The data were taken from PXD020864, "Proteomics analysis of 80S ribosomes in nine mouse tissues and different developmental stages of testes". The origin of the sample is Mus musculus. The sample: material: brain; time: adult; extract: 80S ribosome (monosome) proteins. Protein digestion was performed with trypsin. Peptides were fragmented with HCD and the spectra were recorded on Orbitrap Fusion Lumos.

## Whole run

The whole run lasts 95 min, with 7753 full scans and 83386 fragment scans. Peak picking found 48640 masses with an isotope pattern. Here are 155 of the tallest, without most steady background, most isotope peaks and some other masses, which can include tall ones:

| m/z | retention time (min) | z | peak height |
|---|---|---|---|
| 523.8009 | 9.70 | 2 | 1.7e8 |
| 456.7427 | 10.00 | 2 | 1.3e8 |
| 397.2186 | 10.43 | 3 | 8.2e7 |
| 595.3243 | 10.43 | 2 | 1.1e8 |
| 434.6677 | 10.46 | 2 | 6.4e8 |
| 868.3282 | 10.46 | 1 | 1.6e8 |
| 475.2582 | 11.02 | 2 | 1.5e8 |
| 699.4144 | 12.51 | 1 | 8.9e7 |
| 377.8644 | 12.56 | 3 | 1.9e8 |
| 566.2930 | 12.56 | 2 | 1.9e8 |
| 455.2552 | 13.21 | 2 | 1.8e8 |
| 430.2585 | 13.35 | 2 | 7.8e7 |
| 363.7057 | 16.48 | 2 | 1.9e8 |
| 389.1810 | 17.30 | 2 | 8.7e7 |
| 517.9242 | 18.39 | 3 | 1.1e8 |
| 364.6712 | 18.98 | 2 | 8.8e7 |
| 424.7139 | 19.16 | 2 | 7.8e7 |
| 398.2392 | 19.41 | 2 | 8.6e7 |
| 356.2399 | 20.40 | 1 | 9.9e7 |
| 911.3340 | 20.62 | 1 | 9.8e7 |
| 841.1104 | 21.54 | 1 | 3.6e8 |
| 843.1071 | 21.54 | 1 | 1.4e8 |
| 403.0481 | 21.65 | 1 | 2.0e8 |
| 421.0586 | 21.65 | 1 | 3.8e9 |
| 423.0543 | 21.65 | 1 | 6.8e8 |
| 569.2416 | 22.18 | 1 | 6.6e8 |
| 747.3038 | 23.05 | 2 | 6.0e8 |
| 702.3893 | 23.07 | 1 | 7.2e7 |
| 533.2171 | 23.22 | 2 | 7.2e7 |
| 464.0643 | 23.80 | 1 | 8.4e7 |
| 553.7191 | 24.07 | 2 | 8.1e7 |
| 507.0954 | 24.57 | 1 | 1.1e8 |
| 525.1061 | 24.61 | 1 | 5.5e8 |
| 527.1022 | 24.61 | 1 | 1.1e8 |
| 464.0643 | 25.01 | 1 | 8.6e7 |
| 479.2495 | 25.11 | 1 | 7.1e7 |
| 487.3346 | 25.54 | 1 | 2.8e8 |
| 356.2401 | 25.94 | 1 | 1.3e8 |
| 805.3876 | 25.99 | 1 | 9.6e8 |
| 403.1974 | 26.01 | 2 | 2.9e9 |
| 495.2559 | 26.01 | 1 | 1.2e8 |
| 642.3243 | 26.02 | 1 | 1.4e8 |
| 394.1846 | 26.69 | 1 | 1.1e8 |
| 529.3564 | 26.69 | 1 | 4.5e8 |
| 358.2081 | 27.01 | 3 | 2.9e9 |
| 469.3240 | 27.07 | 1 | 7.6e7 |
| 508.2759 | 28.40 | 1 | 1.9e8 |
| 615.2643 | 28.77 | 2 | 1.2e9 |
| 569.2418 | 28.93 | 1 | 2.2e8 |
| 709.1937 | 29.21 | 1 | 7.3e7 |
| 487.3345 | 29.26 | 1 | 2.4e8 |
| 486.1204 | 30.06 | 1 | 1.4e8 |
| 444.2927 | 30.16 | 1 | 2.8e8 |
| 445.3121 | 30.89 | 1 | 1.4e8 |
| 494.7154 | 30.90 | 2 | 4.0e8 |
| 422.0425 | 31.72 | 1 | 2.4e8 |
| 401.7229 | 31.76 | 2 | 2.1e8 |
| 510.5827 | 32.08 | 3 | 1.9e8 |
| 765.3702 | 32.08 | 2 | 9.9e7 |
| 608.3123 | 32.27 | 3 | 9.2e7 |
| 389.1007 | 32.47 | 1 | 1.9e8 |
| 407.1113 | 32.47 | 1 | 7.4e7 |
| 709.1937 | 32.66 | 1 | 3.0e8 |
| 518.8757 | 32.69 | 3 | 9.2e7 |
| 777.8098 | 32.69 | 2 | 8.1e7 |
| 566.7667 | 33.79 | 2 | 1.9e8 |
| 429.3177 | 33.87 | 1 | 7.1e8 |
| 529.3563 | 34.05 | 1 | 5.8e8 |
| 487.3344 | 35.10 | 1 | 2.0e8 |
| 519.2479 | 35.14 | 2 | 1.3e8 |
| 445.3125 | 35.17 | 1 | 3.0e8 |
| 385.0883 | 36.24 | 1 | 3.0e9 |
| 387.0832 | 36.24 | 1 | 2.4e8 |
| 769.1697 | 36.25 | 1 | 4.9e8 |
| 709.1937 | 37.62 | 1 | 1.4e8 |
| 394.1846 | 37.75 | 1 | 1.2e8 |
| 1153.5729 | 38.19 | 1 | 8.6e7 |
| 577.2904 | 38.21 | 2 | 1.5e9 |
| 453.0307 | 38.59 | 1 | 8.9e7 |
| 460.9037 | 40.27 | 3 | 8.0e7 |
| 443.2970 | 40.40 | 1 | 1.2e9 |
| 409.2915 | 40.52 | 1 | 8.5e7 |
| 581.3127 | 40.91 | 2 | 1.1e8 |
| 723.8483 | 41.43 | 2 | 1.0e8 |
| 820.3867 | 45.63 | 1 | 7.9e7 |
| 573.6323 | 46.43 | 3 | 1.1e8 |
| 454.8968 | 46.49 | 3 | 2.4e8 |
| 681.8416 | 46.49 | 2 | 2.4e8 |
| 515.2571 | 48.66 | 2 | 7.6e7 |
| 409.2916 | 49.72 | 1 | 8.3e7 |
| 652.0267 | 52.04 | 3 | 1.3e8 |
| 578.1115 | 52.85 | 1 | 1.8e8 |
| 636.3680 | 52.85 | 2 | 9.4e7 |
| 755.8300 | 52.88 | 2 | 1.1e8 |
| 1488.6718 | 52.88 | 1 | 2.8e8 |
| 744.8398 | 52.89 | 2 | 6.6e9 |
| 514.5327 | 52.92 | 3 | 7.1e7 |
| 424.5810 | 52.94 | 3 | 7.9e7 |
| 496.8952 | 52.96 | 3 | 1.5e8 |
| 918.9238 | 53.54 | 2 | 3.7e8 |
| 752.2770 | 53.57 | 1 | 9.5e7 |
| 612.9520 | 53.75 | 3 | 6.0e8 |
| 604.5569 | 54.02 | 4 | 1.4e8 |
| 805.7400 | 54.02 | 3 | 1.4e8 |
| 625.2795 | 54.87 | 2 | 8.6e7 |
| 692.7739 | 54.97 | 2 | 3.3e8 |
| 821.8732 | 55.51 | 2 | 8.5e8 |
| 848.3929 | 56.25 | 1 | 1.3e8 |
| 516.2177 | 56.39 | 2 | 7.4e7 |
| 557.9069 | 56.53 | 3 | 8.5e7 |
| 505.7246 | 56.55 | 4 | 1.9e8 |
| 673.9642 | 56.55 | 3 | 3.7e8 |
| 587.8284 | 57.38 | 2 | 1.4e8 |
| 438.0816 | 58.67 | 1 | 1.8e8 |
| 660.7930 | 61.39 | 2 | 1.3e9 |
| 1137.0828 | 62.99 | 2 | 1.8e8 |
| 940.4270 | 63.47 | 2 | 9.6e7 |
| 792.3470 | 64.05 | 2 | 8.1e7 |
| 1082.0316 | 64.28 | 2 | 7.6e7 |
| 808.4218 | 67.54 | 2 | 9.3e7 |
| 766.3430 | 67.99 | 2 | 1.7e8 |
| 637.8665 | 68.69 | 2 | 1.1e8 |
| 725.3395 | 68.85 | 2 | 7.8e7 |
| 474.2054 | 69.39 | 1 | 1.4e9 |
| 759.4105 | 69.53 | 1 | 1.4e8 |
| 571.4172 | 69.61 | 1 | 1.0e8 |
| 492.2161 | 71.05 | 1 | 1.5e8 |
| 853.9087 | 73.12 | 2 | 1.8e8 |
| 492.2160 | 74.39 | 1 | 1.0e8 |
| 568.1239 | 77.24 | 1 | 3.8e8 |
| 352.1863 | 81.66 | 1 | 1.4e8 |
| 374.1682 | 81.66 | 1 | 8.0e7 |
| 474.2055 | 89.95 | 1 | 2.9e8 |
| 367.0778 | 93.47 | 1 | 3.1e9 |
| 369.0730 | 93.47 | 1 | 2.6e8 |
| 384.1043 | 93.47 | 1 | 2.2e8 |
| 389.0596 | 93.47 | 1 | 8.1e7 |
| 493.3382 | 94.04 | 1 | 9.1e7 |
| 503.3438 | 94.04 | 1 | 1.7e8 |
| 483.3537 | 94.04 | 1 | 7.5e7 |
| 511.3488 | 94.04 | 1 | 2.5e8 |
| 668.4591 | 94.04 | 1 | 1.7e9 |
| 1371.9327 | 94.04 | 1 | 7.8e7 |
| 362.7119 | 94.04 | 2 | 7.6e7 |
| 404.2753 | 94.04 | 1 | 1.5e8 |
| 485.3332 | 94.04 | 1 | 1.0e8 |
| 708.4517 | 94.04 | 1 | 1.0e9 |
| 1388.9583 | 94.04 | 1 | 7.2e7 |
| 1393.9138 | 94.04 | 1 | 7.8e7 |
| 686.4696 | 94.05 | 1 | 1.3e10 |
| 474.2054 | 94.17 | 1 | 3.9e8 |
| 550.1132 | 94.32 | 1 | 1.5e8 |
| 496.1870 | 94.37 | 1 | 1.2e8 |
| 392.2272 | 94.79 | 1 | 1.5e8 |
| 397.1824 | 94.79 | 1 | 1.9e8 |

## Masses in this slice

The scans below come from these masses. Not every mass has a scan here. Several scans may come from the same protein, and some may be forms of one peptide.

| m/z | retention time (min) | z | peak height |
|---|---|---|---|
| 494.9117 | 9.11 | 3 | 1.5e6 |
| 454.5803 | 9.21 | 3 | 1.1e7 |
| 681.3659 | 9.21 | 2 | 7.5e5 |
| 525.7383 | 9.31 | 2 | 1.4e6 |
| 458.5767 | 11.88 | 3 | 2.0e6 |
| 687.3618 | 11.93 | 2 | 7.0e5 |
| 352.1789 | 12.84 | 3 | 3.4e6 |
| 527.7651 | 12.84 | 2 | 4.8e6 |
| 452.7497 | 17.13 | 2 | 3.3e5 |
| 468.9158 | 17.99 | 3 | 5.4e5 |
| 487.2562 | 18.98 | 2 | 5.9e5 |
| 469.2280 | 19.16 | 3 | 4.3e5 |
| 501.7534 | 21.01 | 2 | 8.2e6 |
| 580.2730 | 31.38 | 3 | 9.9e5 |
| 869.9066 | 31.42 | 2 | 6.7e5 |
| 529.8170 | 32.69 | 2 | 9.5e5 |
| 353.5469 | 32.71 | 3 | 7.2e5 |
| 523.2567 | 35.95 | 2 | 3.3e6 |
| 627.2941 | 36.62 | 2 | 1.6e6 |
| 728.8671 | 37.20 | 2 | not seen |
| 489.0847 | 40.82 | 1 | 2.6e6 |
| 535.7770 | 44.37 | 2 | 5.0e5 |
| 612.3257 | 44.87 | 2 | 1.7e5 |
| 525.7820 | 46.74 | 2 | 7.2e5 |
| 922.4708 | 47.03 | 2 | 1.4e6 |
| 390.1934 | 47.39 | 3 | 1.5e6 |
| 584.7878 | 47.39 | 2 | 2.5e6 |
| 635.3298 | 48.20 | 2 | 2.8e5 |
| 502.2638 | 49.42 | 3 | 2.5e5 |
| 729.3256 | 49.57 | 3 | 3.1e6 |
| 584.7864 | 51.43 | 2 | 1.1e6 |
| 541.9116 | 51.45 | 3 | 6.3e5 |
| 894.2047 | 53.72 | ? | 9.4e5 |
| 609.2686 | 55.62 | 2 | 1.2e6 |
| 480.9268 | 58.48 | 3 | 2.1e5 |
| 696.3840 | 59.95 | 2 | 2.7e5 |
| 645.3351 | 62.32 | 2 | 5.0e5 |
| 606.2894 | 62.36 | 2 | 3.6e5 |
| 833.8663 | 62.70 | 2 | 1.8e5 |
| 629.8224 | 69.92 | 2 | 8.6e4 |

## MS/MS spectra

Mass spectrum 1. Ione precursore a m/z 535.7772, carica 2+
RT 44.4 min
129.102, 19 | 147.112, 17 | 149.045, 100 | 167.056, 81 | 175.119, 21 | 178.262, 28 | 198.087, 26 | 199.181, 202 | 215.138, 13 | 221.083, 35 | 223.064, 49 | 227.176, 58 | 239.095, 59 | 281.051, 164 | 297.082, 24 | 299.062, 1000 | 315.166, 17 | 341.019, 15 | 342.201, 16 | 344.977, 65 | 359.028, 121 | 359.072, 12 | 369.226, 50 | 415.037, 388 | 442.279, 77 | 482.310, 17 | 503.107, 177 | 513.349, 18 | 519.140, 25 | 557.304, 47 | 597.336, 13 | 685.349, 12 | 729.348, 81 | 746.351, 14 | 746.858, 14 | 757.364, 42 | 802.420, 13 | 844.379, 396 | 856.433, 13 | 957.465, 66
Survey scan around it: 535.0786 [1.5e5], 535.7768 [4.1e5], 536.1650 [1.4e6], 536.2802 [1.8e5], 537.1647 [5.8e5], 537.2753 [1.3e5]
Interpretation: LLDGDDGPLR [99%]
Protein: Copine-6 (Cpne6, Q9Z140)
What each peak is:
y1	175.119
a2	199.181
b2	227.176
b3	342.201
y4	442.279
y5	557.304
y7	729.348
y8	844.379
y9	957.465

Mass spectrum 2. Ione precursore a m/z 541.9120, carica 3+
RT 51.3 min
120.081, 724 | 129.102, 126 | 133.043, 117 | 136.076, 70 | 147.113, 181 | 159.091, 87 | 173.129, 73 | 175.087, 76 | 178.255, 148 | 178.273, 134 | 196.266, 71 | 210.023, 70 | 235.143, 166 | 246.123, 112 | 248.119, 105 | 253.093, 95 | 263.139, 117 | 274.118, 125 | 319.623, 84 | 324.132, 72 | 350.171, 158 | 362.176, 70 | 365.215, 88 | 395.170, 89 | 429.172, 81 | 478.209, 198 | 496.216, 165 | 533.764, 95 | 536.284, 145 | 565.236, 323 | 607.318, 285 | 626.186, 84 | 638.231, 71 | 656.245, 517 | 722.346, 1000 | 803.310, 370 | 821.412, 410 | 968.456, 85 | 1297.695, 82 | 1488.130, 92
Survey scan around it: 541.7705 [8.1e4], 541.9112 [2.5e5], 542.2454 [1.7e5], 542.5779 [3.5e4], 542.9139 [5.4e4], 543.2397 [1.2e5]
Interpretation: HDAATC(cam)FVDAGNAFK [99%]
Protein: Alpha-soluble NSF attachment protein (Napa, Q9DB05)
What each peak is:
imm(F)	120.081
y1-H2O	129.102
imm(C(cam))	133.043
y1	147.113
b2	253.093
b6-H2O++	319.623
b3	324.132
y3	365.215
b4	395.170
b5-H2O	478.209
b5	496.216
y5	536.284
y6	607.318
b6-H2O	638.231
b6	656.245
y7	722.346
b7	803.310
y8	821.412

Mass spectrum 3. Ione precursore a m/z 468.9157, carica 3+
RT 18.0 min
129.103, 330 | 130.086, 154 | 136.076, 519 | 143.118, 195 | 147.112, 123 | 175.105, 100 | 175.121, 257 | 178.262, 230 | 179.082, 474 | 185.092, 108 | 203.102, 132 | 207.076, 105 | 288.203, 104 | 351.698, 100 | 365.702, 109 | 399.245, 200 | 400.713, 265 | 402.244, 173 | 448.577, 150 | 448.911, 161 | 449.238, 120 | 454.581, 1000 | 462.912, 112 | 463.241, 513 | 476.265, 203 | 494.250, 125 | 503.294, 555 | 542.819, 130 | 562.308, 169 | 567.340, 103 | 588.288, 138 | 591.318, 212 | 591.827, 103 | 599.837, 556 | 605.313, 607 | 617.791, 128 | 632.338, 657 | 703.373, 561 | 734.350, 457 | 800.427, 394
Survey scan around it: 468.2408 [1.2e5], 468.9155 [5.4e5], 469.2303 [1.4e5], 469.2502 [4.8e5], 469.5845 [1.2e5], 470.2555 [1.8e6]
Interpretation: (carb)-YNRKPAETNLR [90%]
Protein: Glutamine synthetase (Glul, P15105)
What each peak is:
imm(Y)	136.076
y1	175.121
a1	179.082
b1	207.076
y2	288.203
internal NRK	399.245
y7++	400.713
y3	402.244
precursor-H2O+++	462.912
precursor-NH3+++	463.241
y4	503.294
y9++	542.819
b4-NH3	588.288
y10-NH3++	591.318
y10++	599.837
b4	605.313
y5	632.338
y6	703.373
y7	800.427

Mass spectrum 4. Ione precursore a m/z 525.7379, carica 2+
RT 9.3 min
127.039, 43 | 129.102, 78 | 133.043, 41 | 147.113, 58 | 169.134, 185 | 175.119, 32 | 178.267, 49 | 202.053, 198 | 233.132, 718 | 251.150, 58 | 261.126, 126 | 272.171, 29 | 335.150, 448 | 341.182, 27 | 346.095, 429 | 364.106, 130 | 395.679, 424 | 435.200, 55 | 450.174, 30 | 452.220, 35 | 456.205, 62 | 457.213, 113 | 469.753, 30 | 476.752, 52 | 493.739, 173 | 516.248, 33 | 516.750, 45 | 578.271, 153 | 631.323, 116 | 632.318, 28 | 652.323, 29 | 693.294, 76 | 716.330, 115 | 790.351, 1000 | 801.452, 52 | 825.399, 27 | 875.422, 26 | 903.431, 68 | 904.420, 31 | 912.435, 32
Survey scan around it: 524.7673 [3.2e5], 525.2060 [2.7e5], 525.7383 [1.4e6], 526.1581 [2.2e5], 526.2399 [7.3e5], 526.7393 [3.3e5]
Interpretation: M(ox)LPDKDC(cam)R [99%]
Protein: Cofilin-1 (Cfl1, P18760)
What each peak is:
imm(C(cam))	133.043
y1	175.119
a2	233.132
b2	261.126
y2	335.150
internal PDK	341.182
y6++	395.679
y3	450.174
y7++	452.220
internal PDKD	456.205
precursor-CH4SO++	493.739
y4	578.271
y5	693.294
b6	716.330
y6	790.351
y7	903.431

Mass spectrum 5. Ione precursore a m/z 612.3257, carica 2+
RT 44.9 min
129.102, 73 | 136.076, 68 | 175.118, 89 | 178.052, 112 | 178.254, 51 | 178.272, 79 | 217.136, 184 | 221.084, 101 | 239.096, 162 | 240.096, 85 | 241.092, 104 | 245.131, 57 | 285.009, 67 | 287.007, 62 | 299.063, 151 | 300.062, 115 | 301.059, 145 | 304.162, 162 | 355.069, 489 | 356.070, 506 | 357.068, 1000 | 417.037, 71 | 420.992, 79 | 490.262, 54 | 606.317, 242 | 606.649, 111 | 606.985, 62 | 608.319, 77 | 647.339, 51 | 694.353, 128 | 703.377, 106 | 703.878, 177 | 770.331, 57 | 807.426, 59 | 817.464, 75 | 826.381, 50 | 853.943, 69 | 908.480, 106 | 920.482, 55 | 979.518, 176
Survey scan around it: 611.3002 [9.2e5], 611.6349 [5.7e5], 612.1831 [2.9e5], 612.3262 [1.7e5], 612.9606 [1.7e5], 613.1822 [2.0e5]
Interpretation: MLATLFKDER [99%]
Protein: COP9 signalosome complex subunit 4 (Cops4, O88544)
What each peak is:
y1	175.118
a2	217.136
b2	245.131
y2	304.162
y8++	490.262
y5	694.353
y6	807.426
y7	908.480
b8	920.482
y8	979.518

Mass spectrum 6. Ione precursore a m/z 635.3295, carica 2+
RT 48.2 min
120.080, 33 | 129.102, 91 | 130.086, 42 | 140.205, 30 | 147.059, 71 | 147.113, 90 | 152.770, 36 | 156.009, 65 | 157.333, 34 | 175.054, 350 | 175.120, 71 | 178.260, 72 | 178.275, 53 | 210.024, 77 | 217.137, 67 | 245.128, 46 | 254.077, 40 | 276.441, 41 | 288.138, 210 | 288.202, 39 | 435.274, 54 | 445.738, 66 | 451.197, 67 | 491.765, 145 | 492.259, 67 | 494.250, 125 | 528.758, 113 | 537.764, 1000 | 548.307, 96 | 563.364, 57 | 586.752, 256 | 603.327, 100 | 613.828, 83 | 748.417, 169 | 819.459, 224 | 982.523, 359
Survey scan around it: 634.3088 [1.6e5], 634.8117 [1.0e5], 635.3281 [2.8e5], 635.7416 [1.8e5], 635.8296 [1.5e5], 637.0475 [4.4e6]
Interpretation: (carb)-MIYASSKDAIK [85%]
Protein: Cofilin-1 (Cfl1, P18760) (or a close relative)
What each peak is:
y1-H2O	129.102
y1-NH3	130.086
a1	147.059
y1	147.113
b1	175.054
b2	288.138
b3	451.197
y9++	491.765
y10++	548.307
y7	748.417
y8	819.459
y9	982.523

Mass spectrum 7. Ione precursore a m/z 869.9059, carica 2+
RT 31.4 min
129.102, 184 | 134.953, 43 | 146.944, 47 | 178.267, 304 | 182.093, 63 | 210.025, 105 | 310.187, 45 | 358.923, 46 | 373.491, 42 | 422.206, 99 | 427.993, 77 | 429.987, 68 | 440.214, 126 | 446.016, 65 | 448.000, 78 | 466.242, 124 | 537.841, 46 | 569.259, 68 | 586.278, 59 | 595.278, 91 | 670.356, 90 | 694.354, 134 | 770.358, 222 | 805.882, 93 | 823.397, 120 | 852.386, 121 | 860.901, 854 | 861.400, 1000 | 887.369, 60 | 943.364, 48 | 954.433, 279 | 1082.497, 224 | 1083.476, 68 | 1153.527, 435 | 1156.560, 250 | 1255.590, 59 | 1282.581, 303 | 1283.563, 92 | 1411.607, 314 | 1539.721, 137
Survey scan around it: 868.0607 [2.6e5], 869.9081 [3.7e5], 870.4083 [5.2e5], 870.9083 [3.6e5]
Interpretation: QAKEEAQMEVEQYR [99%]
Protein: V-type proton ATPase subunit G 2 (Atp6v1g2, Q9WTT4)
What each peak is:
b2-H2O	182.093
b3-H2O	310.187
b4-NH3	440.214
y3	466.242
b5-NH3	569.259
b5	586.278
y4	595.278
y5	694.354
y12++	770.358
y13++	805.882
y6	823.397
precursor-H2O++	860.901
precursor-NH3++	861.400
y7	954.433
y8	1082.497
y9	1153.527
y10	1282.581
y11	1411.607
y12	1539.721

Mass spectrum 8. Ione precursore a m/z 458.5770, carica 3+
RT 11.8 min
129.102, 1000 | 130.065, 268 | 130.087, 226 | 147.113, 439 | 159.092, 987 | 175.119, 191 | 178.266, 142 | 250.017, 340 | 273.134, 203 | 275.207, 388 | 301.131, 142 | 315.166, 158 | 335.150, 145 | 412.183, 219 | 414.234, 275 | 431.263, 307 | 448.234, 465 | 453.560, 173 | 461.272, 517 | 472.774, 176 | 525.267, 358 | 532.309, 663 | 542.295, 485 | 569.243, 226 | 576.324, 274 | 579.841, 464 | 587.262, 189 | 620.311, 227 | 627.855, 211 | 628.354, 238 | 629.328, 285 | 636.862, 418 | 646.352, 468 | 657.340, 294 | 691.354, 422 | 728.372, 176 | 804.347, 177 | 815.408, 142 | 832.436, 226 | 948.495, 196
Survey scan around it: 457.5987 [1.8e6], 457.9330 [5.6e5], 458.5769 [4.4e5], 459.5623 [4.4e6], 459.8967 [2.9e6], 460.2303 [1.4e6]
Interpretation: KGDLQWNAGEKK [99%]
Protein: Clathrin coat assembly protein AP180 (Snap91, Q61548)
What each peak is:
y1-H2O	129.102
y1-NH3	130.087
y1	147.113
imm(W)	159.092
internal WN-CO	273.134
y2	275.207
internal WN	301.131
y6-NH3++	315.166
b4	414.234
y4	461.272
b5-NH3	525.267
y5	532.309
b5	542.295
y6-NH3	629.328
y6	646.352
b6	728.372
y7-NH3	815.408
y7	832.436

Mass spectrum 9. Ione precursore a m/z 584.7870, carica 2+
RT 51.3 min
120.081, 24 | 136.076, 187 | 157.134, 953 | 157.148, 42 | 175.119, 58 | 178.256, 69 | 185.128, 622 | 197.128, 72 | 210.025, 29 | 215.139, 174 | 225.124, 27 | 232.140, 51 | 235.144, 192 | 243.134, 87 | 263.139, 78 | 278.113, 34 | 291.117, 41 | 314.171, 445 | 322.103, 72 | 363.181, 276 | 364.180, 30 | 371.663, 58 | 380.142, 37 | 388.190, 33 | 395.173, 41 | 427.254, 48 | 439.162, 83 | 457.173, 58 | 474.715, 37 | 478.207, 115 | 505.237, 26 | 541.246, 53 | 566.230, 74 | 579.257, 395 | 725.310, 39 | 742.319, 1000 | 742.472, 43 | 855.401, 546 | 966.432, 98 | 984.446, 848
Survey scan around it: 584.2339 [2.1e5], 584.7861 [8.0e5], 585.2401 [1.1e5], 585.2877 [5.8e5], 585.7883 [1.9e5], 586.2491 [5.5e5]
Interpretation: AIEIYTDMGR [99%]
Protein: Alpha-soluble NSF attachment protein (Napa, Q9DB05)
What each peak is:
imm(Y)	136.076
a2	157.134
y1	175.119
b2	185.128
internal IE-CO	215.139
internal IE-H2O	225.124
y2	232.140
internal IE	243.134
b3	314.171
y3	363.181
y6++	371.663
internal YTD	380.142
b4	427.254
y4	478.207
y5	579.257
y6	742.319
y7	855.401
y8-H2O	966.432
y8	984.446

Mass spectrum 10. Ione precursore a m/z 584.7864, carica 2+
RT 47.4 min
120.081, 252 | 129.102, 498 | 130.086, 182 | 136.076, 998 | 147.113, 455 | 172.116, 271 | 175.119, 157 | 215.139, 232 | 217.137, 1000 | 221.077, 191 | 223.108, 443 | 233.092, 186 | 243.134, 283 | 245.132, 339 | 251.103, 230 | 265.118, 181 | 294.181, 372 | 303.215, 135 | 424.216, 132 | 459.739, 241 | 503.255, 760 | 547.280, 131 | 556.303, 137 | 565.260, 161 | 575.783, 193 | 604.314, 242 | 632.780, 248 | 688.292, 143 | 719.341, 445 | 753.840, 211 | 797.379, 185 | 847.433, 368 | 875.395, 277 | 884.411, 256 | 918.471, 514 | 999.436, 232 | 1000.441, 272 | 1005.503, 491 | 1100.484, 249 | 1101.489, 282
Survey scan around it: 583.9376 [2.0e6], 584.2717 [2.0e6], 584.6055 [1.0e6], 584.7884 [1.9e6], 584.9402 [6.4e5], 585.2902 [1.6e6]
Interpretation: YSAKDYFFK [99%]
Protein: Alpha-soluble NSF attachment protein (Napa, Q9DB05) (or a close relative)
What each peak is:
imm(F)	120.081
y1-H2O	129.102
y1-NH3	130.086
imm(Y)	136.076
y1	147.113
a2	223.108
b2-H2O	233.092
b2	251.103
y2	294.181
y6++	424.216
y7++	459.739
y8++	503.255
b5	565.260
precursor-H2O++	575.783
y4	604.314
y5	719.341
y6	847.433
b7	875.395
y7	918.471
y8	1005.503
Likely also present: MLLEYTDSSYDEKR, charge 3, m/z 583.94; its peaks: y1 175.119, b2 245.132, y2 303.215, y4 547.280, y6 797.379, y7 884.411, y8 999.436, y9 1100.484

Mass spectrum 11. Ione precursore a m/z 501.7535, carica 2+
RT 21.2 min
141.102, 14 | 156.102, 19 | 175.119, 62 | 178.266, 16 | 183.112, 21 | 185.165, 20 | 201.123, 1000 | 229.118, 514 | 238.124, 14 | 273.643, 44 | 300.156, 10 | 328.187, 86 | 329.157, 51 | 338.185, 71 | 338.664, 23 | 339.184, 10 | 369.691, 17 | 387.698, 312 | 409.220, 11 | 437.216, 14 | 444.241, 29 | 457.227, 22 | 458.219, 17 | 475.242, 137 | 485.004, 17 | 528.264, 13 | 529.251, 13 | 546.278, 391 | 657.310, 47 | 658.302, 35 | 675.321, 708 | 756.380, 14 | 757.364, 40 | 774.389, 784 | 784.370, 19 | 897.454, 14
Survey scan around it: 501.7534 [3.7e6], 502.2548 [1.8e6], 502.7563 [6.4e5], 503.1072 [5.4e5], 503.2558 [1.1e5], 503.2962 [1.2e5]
Interpretation: DIVEAHYR [99%]
Protein: Glutamine synthetase (Glul, P15105)
What each peak is:
y1	175.119
a2	201.123
b2	229.118
y4++	273.643
internal VEA	300.156
b3	328.187
y5-H2O++	329.157
y2	338.185
y6++	387.698
internal VEAH	437.216
y7++	444.241
b4	457.227
y3-NH3	458.219
y3	475.242
b5	528.264
y4-NH3	529.251
y4	546.278
y5-H2O	657.310
y5	675.321
y6-H2O	756.380
y6-NH3	757.364
y6	774.389

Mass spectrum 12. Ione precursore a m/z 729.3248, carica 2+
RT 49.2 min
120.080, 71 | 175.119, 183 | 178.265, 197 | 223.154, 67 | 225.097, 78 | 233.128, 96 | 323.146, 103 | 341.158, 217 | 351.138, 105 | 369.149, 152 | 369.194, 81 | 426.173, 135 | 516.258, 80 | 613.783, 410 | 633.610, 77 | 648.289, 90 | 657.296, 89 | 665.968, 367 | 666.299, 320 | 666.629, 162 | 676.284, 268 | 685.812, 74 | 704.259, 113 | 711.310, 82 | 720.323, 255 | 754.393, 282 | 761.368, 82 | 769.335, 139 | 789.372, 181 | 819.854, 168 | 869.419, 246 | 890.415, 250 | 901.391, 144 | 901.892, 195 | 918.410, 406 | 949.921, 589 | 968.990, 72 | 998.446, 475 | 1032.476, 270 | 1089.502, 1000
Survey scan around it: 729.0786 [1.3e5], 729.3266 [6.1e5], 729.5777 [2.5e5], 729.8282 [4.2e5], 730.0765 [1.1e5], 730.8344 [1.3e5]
Interpretation: SGSHGYDMSTFIR [99%]
Protein: Clathrin coat assembly protein AP180 (Snap91, Q61548)
What each peak is:
imm(F)	120.080
y1	175.119
internal SH	225.097
a4	341.158
b4-H2O	351.138
b4	369.149
b5	426.173
y10++	613.783
y11-H2O++	648.289
y11++	657.296
y12++	685.812
b7	704.259
precursor-H2O++	720.323
y6	754.393
y7	869.419
y8	1032.476
y9	1089.502

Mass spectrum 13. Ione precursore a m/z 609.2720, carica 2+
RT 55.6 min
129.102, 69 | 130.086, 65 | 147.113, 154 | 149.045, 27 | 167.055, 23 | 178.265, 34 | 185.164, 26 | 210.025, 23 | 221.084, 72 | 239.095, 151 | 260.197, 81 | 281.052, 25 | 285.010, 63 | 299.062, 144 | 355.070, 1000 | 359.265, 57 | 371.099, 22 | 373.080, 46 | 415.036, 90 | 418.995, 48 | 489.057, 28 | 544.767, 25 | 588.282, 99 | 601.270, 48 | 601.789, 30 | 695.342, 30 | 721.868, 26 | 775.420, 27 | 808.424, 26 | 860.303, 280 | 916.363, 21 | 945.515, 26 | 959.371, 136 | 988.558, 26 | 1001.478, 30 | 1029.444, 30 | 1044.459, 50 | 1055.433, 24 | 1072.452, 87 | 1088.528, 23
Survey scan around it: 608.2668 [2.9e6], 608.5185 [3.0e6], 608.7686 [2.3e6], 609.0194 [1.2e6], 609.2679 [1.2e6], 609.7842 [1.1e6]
Interpretation: no peptide assigned

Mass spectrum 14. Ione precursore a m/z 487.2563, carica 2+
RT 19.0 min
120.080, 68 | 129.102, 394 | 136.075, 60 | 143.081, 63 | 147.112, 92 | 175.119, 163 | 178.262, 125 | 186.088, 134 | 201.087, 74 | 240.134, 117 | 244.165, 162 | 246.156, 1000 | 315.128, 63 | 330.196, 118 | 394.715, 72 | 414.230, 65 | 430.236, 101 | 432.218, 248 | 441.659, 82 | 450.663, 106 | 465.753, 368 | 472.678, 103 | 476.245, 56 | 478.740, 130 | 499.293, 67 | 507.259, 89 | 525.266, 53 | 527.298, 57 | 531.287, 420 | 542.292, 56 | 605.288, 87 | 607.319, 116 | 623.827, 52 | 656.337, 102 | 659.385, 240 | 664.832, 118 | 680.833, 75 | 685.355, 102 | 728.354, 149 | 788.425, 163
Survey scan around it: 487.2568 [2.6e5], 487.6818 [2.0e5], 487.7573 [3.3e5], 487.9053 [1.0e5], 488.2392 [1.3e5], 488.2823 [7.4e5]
Interpretation: (carb)-AAEKVADAR [85%]
Protein: V-type proton ATPase subunit G 2 (Atp6v1g2, Q9WTT4)
What each peak is:
y1	175.119
b2	186.088
internal AE	201.087
y2	246.156
b3	315.128
y6++	330.196
y7++	394.715
y8++	430.236
y4	432.218
precursor-NH3++	478.740
b5-NH3	525.266
y5	531.287
b5	542.292
y6	659.385
b7	728.354
y7	788.425

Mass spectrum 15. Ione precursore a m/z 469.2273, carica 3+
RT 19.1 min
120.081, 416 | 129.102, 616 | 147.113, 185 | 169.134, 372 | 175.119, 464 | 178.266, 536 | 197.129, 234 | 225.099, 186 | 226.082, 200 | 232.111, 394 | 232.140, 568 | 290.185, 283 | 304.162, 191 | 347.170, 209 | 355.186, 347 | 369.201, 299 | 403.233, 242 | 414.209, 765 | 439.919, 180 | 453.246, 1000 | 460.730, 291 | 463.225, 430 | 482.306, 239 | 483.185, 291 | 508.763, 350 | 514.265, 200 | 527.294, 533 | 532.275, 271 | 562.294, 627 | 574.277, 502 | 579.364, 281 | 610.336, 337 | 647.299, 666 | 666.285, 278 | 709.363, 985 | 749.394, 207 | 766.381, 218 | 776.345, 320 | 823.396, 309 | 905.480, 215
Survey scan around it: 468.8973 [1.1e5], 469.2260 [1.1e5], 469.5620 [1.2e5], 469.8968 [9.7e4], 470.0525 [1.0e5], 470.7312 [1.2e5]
Interpretation: QNEEPVFSKDGR [99%]
Protein: A-type potassium channel modulatory protein DPP6 (Dpp6, Q9Z218)
What each peak is:
imm(F)	120.081
internal PV-CO	169.134
y1	175.119
internal PV	197.129
b2-H2O	225.099
b2-NH3	226.082
y2	232.140
y3	347.170
y6++	355.186
y8++	453.246
precursor-H2O+++	463.225
b4-H2O	483.185
y9-H2O++	508.763
y5	562.294
y6	709.363
y8	905.480

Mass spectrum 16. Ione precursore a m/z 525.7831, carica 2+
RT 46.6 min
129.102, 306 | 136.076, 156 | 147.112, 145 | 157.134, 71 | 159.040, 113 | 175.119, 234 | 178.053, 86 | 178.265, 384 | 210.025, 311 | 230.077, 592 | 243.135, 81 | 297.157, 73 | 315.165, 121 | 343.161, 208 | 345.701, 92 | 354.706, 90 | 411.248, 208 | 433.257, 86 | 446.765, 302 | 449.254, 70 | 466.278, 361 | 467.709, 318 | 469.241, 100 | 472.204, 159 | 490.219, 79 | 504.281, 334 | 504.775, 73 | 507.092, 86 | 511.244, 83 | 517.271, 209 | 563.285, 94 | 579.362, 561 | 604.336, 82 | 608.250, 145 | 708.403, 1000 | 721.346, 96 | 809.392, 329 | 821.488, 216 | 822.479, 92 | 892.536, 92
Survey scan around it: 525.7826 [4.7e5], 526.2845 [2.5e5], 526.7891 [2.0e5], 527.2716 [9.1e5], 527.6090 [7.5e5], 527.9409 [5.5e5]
Interpretation: (carb)-DALEIYKR [90%]
Protein: Clathrin coat assembly protein AP180 (Snap91, Q61548)
What each peak is:
imm(Y)	136.076
b1	159.040
y1	175.119
b2	230.077
internal LE	243.135
a3	315.165
b3	343.161
y5-H2O++	345.701
y5++	354.706
y6++	411.248
y7++	446.765
y3-NH3	449.254
y3	466.278
b4	472.204
precursor-NH3++	517.271
y4	579.362
y5	708.403
y6	821.488

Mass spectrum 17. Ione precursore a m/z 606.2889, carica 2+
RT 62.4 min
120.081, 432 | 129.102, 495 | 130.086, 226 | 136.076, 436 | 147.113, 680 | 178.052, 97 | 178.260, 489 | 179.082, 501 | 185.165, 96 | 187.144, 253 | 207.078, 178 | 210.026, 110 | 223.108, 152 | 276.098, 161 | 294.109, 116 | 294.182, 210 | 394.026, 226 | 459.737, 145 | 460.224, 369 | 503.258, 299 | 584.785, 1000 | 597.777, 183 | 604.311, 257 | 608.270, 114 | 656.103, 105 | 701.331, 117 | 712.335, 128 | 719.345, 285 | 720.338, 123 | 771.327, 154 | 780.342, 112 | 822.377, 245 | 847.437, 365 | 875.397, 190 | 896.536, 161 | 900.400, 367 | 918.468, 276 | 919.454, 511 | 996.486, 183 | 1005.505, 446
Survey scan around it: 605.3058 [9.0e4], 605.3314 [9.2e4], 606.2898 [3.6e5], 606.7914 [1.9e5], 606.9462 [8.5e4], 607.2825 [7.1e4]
Compared with scan 10, this peptide measures about 43.01 Da heavier. The peaks in common include that scan's y2, y4, y5, y6, y7, y7++, y8 and y8++. Shifted by that mass: scan 10's b2 to 294.109, b5 to 608.270.
Interpretation: (carb)-YSAKDYFFK [90%]
Protein: Alpha-soluble NSF attachment protein (Napa, Q9DB05) (or a close relative)
What each peak is:
imm(F)	120.081
y1-H2O	129.102
y1-NH3	130.086
imm(Y)	136.076
y1	147.113
a1	179.082
b1	207.078
b2-H2O	276.098
b2	294.109
y2	294.182
y7++	459.737
y8++	503.258
precursor-NH3++	597.777
y4	604.311
b5	608.270
y5-H2O	701.331
y5	719.345
b6	771.327
y6	847.437
b7-H2O	900.400
y7	918.468
y8	1005.505

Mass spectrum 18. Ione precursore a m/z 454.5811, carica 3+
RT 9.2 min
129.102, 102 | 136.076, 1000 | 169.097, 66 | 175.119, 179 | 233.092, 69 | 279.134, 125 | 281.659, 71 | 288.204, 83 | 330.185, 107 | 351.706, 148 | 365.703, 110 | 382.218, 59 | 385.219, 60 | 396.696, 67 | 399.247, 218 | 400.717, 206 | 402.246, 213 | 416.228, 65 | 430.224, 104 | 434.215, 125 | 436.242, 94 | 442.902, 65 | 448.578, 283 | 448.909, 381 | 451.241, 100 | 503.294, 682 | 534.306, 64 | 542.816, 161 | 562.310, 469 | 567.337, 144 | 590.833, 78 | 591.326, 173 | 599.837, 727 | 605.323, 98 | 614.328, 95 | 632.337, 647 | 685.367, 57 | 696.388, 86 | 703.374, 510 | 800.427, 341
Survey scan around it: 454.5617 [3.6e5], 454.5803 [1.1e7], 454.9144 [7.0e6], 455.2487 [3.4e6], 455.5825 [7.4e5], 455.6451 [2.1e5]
Compared with scan 3, the neutral mass is about 43.00 Da lighter. Shared peaks include that scan's y3, y4, y5, y6, y7, y7++, y9++ and y10++. Shifted by that mass: that scan's b4 to 562.310.
Interpretation: YNRKPAETNLR [99%]
Protein: Glutamine synthetase (Glul, P15105)
What each peak is:
imm(Y)	136.076
internal PA	169.097
y1	175.119
b4++	281.659
y2	288.204
b5++	330.185
b6++	365.703
y3-NH3	385.219
internal NRK	399.247
y7++	400.717
y3	402.246
b7++	430.224
b3	434.215
precursor-H2O+++	448.578
precursor-NH3+++	448.909
y4	503.294
y9-NH3++	534.306
y9++	542.816
b4	562.310
y10-H2O++	590.833
y10-NH3++	591.326
y10++	599.837
y5-H2O	614.328
y5	632.337
y6-H2O	685.367
y6	703.374
y7	800.427

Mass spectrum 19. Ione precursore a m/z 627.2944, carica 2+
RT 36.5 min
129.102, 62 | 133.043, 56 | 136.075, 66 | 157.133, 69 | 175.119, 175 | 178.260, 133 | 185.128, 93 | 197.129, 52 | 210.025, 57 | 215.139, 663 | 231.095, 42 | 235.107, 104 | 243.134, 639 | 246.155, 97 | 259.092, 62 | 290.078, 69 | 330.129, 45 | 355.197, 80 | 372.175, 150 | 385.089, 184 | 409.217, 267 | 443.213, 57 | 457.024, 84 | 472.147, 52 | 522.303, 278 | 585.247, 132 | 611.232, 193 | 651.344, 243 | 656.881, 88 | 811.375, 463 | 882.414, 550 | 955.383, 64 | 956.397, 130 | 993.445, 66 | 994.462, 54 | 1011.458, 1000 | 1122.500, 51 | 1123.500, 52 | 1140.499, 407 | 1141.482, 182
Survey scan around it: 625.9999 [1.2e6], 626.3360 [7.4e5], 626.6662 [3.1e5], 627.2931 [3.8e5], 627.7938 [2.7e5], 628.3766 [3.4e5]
Interpretation: IEEAC(cam)EIYAR [99%]
Protein: Alpha-soluble NSF attachment protein (Napa, Q9DB05)
What each peak is:
imm(C(cam))	133.043
imm(Y)	136.075
y1	175.119
a2	215.139
internal EE-CO	231.095
internal YA	235.107
b2	243.134
y2	246.155
internal EE	259.092
internal C(cam)E	290.078
internal EEA	330.129
b3	372.175
y3	409.217
b4	443.213
y4	522.303
y5	651.344
y6	811.375
y7	882.414
y8-H2O	993.445
y8	1011.458
y9	1140.499

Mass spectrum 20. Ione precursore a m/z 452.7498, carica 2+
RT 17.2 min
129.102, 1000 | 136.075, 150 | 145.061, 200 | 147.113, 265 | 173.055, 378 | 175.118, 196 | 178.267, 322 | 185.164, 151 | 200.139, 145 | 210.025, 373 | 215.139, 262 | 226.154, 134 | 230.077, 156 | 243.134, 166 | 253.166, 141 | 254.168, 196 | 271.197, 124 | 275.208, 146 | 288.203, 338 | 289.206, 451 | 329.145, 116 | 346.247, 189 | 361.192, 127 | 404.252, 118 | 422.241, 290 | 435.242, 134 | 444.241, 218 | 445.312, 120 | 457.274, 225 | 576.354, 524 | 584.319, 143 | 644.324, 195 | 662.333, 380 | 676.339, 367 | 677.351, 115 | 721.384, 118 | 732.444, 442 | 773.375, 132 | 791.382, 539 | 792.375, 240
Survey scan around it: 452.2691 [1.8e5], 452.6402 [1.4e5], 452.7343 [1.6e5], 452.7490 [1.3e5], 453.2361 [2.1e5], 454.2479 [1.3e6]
Interpretation: (carb)-EGVMVAKK [90%]
Protein: Small ribosomal subunit protein eS10 (Rps10, P63325) (or a close relative)
What each peak is:
y1-H2O	129.102
a1	145.061
y1	147.113
b1	173.055
b2	230.077
y2	275.208
b3	329.145
y3	346.247
precursor-NH3++	444.241
y4	445.312
y5	576.354
y7	732.444

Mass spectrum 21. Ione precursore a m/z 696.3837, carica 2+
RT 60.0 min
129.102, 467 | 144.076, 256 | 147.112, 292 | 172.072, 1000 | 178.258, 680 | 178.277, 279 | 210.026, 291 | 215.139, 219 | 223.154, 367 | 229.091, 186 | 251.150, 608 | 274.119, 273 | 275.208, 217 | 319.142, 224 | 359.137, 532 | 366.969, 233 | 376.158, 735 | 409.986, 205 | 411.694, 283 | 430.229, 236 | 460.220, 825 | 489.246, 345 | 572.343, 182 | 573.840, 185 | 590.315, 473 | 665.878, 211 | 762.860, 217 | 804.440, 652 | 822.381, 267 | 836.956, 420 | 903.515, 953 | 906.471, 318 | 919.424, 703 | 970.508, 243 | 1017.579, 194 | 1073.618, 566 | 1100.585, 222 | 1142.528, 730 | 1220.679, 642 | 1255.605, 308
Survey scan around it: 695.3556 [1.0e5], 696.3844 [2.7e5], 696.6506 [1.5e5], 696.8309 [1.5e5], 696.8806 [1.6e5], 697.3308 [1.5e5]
Interpretation: (carb)-QFGIVTIGEEKK [90%]
Protein: Neuronal membrane glycoprotein M6-a (Gpm6a, P35802)
What each peak is:
y1-H2O	129.102
a1	144.076
y1	147.112
b1	172.072
internal TI	215.139
y2	275.208
b2	319.142
b3-NH3	359.137
b3	376.158
b4	489.246
y5	590.315
y7	804.440
y8	903.515
b9-H2O	970.508
y10	1073.618
y11	1220.679

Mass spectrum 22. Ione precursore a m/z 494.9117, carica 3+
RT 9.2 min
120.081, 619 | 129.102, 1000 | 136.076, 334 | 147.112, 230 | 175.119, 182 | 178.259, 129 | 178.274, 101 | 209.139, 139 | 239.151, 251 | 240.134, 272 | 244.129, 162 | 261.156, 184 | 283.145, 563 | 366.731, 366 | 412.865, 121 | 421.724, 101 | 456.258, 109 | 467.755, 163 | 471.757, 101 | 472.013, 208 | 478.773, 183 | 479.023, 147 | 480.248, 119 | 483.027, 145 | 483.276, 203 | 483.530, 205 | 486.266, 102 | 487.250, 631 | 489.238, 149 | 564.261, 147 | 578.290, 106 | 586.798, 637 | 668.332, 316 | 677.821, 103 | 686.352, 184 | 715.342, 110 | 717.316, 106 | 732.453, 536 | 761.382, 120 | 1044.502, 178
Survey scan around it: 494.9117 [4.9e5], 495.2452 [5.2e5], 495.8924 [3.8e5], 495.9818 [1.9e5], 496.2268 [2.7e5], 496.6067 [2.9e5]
Interpretation: FYKENEGKPENK [99%]
Protein: Transcription elongation factor A protein-like 5 (Tceal5, Q8CCT4)
What each peak is:
imm(F)	120.081
y1-H2O	129.102
imm(Y)	136.076
y1	147.112
y4++	244.129
y2	261.156
a2	283.145
y4	487.250
precursor-NH3+++	489.238
y10-NH3++	578.290
y10++	586.798
y11++	668.332
y9	1044.502

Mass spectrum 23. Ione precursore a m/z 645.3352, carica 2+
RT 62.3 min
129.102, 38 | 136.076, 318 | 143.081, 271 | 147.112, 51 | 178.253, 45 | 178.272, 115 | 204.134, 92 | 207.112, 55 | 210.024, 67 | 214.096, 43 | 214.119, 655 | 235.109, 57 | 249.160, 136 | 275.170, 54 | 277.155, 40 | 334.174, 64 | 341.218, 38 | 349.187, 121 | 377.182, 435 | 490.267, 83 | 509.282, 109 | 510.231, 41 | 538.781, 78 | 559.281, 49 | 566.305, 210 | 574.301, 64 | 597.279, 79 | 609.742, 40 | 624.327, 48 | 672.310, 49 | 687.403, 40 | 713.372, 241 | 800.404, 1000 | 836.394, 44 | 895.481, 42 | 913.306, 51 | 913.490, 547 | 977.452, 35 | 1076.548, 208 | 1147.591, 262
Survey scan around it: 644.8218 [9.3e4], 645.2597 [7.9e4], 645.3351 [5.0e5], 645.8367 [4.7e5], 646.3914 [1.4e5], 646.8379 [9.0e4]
Interpretation: (carb)-VAYISFGPHAGK [85%]
Protein: Large ribosomal subunit protein eL14 (Rpl14, Q9CR57)
What each peak is:
y1-H2O	129.102
imm(Y)	136.076
b1	143.081
y1	147.112
y2	204.134
internal AY-CO	207.112
b2	214.119
internal AY	235.109
internal YI-CO	249.160
y3	275.170
internal YI	277.155
a3	349.187
b3	377.182
b4	490.267
y5	509.282
y10++	538.781
b5-H2O	559.281
y6	566.305
y11++	574.301
y7	713.372
y8	800.404
y9-H2O	895.481
y9	913.490
y10	1076.548
y11	1147.591

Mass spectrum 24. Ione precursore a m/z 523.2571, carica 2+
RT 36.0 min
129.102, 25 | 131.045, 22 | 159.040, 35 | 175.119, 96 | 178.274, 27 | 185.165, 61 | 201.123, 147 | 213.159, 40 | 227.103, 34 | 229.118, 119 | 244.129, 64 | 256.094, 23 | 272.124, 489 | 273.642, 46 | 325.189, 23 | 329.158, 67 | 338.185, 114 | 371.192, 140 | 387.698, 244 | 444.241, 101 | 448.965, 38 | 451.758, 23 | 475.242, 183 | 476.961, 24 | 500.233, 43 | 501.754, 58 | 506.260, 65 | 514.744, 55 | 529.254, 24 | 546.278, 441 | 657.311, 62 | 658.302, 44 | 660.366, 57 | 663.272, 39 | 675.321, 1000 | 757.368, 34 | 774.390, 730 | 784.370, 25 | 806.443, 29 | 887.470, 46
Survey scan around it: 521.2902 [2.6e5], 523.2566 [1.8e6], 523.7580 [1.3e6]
Against scan 11, the neutral mass is about 43.01 Da heavier. Shared peaks include scan 11's y2, y3, y4, y4++, y5, y6, y6++ and y7++. Shifted by that mass: scan 11's b2 to 272.124, b3 to 371.192, b4 to 500.233.
Interpretation: (carb)-DIVEAHYR [85%]
Protein: Glutamine synthetase (Glul, P15105)
What each peak is:
a1	131.045
b1	159.040
y1	175.119
internal IV-CO	185.165
internal VE-CO	201.123
internal IV	213.159
internal VE	229.118
a2	244.129
b2	272.124
y4++	273.642
y5-H2O++	329.158
y2	338.185
b3	371.192
y6++	387.698
y7++	444.241
y3	475.242
b4	500.233
precursor-NH3++	514.744
y4-NH3	529.254
y4	546.278
y5-H2O	657.311
y5	675.321
y6-NH3	757.368
y6	774.390
y7	887.470

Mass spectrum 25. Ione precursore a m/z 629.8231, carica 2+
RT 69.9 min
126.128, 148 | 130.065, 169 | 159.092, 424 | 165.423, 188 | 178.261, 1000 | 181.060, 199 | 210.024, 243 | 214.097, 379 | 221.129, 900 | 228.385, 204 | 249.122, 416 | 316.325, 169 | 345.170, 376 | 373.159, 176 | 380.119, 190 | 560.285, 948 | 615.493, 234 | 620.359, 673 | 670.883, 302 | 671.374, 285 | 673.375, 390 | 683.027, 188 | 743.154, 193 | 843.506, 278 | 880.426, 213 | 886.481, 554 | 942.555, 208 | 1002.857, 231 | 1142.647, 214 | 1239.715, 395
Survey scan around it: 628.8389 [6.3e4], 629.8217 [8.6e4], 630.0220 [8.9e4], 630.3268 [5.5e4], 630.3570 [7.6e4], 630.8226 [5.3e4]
Interpretation: WWNVLPANMK [90%]
Protein: Endosome/lysosome-associated apoptosis and autophagy regulator family member 2 (Elapor2, Q3UZV7)
What each peak is:
imm(W)	159.092
a2	345.170
b2	373.159
y5	560.285
y6	673.375
y8	886.481

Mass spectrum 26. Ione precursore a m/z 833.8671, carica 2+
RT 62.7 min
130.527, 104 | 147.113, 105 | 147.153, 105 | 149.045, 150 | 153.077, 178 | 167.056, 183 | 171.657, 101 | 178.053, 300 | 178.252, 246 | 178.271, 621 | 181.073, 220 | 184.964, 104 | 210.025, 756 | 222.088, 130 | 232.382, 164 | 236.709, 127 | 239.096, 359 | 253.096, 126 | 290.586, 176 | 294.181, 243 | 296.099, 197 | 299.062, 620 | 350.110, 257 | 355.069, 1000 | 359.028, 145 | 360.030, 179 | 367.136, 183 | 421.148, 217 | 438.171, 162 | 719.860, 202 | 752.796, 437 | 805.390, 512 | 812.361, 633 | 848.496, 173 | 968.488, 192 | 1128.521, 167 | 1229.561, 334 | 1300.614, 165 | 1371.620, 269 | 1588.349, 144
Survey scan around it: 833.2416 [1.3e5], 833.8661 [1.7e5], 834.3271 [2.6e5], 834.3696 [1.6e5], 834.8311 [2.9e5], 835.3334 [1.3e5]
Relative to scan 2, this peptide measures about 43.01 Da heavier. Shared peaks include that scan's y1. Moved by the same mass: that scan's b2 to 296.099, b3 to 367.136, b4 to 438.171.
Interpretation: (carb)-HDAATC(cam)FVDAGNAFK [90%]
Protein: Alpha-soluble NSF attachment protein (Napa, Q9DB05)
What each peak is:
y1	147.113
a1	153.077
b1	181.073
y2	294.181
b2	296.099
b3	367.136
b4	438.171
y9	968.488
y10	1128.521
y11	1229.561
y12	1300.614
y13	1371.620

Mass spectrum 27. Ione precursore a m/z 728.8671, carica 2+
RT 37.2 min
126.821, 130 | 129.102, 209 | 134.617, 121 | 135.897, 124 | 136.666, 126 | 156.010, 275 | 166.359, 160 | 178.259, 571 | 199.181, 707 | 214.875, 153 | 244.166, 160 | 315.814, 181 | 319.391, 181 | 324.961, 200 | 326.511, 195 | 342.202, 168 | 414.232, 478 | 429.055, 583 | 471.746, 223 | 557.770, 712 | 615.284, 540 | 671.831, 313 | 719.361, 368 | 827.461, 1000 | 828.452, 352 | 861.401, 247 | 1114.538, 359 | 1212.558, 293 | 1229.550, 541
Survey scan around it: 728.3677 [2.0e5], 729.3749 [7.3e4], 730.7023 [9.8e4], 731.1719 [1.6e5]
Interpretation: LLDGDDGPLRC(cam)PK via the M+1 peak [99%]
Protein: Copine-6 (Cpne6, Q9Z140)
What each peak is:
y1-H2O	129.102
a2	199.181
y2	244.166
b3	342.202
y7++	414.232
y8++	471.746
y10++	557.770
y11++	615.284
y12++	671.831
precursor-H2O++	719.361
y7	827.461
y10	1114.538
b11	1212.558
y11	1229.550

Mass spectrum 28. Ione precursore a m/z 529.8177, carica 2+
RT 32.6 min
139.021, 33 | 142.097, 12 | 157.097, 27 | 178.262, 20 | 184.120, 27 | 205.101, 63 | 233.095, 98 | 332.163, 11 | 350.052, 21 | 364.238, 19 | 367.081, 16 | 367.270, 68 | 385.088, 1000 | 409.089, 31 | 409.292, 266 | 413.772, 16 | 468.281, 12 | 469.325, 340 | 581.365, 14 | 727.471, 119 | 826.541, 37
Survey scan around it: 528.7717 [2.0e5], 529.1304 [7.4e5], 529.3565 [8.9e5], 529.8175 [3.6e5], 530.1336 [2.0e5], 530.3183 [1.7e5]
Interpretation: TMVPEKLLK [90%]
Protein: Clathrin coat assembly protein AP180 (Snap91, Q61548)
What each peak is:
a2	205.101
b2	233.095
b3	332.163
y6++	364.238
y7++	413.772
y6	727.471
y7	826.541

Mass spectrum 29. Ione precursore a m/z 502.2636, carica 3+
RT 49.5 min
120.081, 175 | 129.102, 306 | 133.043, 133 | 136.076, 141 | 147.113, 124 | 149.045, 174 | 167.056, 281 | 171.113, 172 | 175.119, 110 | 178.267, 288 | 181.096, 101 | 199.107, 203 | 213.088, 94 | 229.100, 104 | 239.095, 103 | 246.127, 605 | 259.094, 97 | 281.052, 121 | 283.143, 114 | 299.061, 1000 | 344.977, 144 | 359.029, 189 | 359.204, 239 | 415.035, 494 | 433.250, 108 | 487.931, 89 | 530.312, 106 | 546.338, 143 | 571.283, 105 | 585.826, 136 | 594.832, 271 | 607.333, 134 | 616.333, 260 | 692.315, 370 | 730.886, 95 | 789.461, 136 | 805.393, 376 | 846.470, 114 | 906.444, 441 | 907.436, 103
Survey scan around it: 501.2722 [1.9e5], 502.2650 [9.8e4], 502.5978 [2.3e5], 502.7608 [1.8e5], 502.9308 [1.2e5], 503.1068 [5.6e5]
Interpretation: C(cam)IEEAIDKLSK(carb)R [40%]
Protein: Glutamine synthetase (Glul, P15105), if the peptide is right
What each peak is:
a1	133.043
y1	175.119
a2	246.127
y3	433.250
y4	546.338
b10-H2O++	571.283
y10-H2O++	607.333
y10++	616.333
y6	789.461

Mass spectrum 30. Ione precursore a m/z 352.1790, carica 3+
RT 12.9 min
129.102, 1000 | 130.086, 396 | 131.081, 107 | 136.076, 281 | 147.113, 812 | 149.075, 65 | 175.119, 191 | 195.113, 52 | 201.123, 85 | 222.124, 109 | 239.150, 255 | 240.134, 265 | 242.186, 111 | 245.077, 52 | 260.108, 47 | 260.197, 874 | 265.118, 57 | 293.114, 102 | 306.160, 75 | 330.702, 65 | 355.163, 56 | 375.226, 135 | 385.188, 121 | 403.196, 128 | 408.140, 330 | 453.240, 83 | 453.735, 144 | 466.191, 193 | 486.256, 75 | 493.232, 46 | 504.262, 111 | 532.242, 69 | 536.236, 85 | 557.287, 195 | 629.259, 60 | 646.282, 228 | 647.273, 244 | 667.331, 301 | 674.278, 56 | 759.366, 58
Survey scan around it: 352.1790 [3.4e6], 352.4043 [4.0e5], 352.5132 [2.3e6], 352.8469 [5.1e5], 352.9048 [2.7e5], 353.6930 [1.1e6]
Interpretation: MQKYEDIK [99%]
Protein: Neuronal membrane glycoprotein M6-a (Gpm6a, P35802)
What each peak is:
y1-H2O	129.102
y1-NH3	130.086
imm(Y)	136.076
y1	147.113
y2-H2O	242.186
internal ED	245.077
b2	260.108
y2	260.197
internal YE-CO	265.118
internal YE	293.114
y3	375.226
internal YED	408.140
y7-H2O++	453.240
y7-NH3++	453.735
y4-H2O	486.256
y4	504.262
internal KYED	536.236
y5	667.331

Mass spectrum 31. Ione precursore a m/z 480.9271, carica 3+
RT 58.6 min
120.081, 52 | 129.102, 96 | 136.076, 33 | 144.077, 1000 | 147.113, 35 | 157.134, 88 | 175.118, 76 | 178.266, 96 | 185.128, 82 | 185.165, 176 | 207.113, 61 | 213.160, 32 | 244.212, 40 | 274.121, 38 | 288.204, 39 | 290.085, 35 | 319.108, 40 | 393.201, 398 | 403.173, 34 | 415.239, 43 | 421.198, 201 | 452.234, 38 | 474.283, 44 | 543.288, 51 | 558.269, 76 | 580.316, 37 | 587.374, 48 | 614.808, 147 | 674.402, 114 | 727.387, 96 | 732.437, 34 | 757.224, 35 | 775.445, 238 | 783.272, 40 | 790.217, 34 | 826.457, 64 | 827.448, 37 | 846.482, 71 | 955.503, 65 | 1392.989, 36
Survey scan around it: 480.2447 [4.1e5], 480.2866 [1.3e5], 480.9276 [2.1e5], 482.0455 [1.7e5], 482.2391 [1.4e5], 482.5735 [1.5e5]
Interpretation: LVLC(cam)EVFKYNR [99%]
Protein: Glutamine synthetase (Glul, P15105)
What each peak is:
imm(F)	120.081
imm(Y)	136.076
y1	175.118
a2	185.165
b2	213.160
y8++	558.269
y4	580.316
y9++	614.808
y5	727.387
y6	826.457
y7	955.503

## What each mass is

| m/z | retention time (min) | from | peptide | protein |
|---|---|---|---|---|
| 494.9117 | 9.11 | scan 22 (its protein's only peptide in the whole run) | FYKENEGKPENK | Tceal5 (rests on one peptide) |
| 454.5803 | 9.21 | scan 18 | YNRKPAETNLR | Glul |
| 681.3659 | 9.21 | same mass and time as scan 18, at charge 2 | YNRKPAETNLR | Glul |
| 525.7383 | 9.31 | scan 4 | M(ox)LPDKDC(cam)R | Cfl1 |
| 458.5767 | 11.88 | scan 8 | KGDLQWNAGEKK | Snap91 |
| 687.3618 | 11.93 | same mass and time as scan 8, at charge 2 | KGDLQWNAGEKK | Snap91 |
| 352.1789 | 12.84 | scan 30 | MQKYEDIK | Gpm6a |
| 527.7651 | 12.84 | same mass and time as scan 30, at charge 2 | MQKYEDIK | Gpm6a |
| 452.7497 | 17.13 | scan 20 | (carb)-EGVMVAKK | Rps10 (or a close relative) |
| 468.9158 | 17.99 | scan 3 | (carb)-YNRKPAETNLR | Glul |
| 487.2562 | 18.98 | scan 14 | (carb)-AAEKVADAR | Atp6v1g2 |
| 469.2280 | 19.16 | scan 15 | QNEEPVFSKDGR | Dpp6 |
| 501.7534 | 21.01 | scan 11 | DIVEAHYR | Glul |
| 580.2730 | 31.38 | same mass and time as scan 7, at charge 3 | QAKEEAQMEVEQYR | Atp6v1g2 |
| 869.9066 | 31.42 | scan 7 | QAKEEAQMEVEQYR | Atp6v1g2 |
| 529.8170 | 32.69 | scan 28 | TMVPEKLLK | Snap91 |
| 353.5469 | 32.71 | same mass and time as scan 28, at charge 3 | TMVPEKLLK | Snap91 |
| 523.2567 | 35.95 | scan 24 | (carb)-DIVEAHYR | Glul |
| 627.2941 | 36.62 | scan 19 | IEEAC(cam)EIYAR | Napa |
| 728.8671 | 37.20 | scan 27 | LLDGDDGPLRC(cam)PK via the M+1 peak | Cpne6 |
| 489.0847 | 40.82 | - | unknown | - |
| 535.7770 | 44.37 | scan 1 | LLDGDDGPLR | Cpne6 |
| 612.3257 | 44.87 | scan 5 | MLATLFKDER | Cops4 |
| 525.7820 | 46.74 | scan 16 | (carb)-DALEIYKR | Snap91 |
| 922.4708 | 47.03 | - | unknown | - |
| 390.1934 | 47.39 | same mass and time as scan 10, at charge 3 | YSAKDYFFK | Napa (or a close relative) |
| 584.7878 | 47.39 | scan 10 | YSAKDYFFK | Napa (or a close relative) |
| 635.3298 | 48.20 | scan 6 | (carb)-MIYASSKDAIK | Cfl1 (or a close relative) |
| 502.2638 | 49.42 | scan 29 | C(cam)IEEAIDKLSK(carb)R (only a guess) | Glul, if the peptide is right |
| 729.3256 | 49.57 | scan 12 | SGSHGYDMSTFIR | Snap91 |
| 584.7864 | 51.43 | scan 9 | AIEIYTDMGR | Napa |
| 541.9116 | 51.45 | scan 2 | HDAATC(cam)FVDAGNAFK | Napa |
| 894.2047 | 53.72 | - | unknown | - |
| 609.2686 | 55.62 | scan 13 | unknown | - |
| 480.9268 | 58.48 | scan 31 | LVLC(cam)EVFKYNR | Glul |
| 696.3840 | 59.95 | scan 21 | (carb)-QFGIVTIGEEKK | Gpm6a |
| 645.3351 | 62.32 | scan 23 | (carb)-VAYISFGPHAGK | Rpl14 |
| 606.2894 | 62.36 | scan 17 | (carb)-YSAKDYFFK | Napa (or a close relative) |
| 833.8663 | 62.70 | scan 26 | (carb)-HDAATC(cam)FVDAGNAFK | Napa |
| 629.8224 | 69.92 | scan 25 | WWNVLPANMK | Elapor2 |

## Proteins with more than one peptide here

- Scans 1 and 27: 2 peptides of Copine-6 (Cpne6, Q9Z140). These scans cover residues 481-493 of its 557 residues.
- Scans 2, 9, 10, 17, 19 and 26: 4 peptides of Alpha-soluble NSF attachment protein (Napa, Q9DB05). These scans cover residues 38-47, 79-93, 107-116 and 200-208 of its 295 residues. 1 of the peptides could also come from a close relative.
- Scans 3, 11, 18, 24 and 31: 3 peptides of Glutamine synthetase (Glul, P15105). These scans cover residues 96-114 and 174-181 of its 373 residues. Scan 29 may belong here too.
- Scans 4 and 6: 2 peptides of Cofilin-1 (Cfl1, P18760). These scans cover residues 74-81 and 115-125 of its 166 residues. 1 of the peptides could also come from a close relative.
- Scans 7 and 14: 2 peptides of V-type proton ATPase subunit G 2 (Atp6v1g2, Q9WTT4). These scans cover residues 18-26 and 35-48 of its 118 residues.
- Scans 8, 12, 16 and 28: 4 peptides of Clathrin coat assembly protein AP180 (Snap91, Q61548). These scans cover residues 113-125, 158-166, 232-239 and 775-786 of its 901 residues.
- Scans 21 and 30: 2 peptides of Neuronal membrane glycoprotein M6-a (Gpm6a, P35802). These scans cover residues 179-190 and 248-255 of its 278 residues.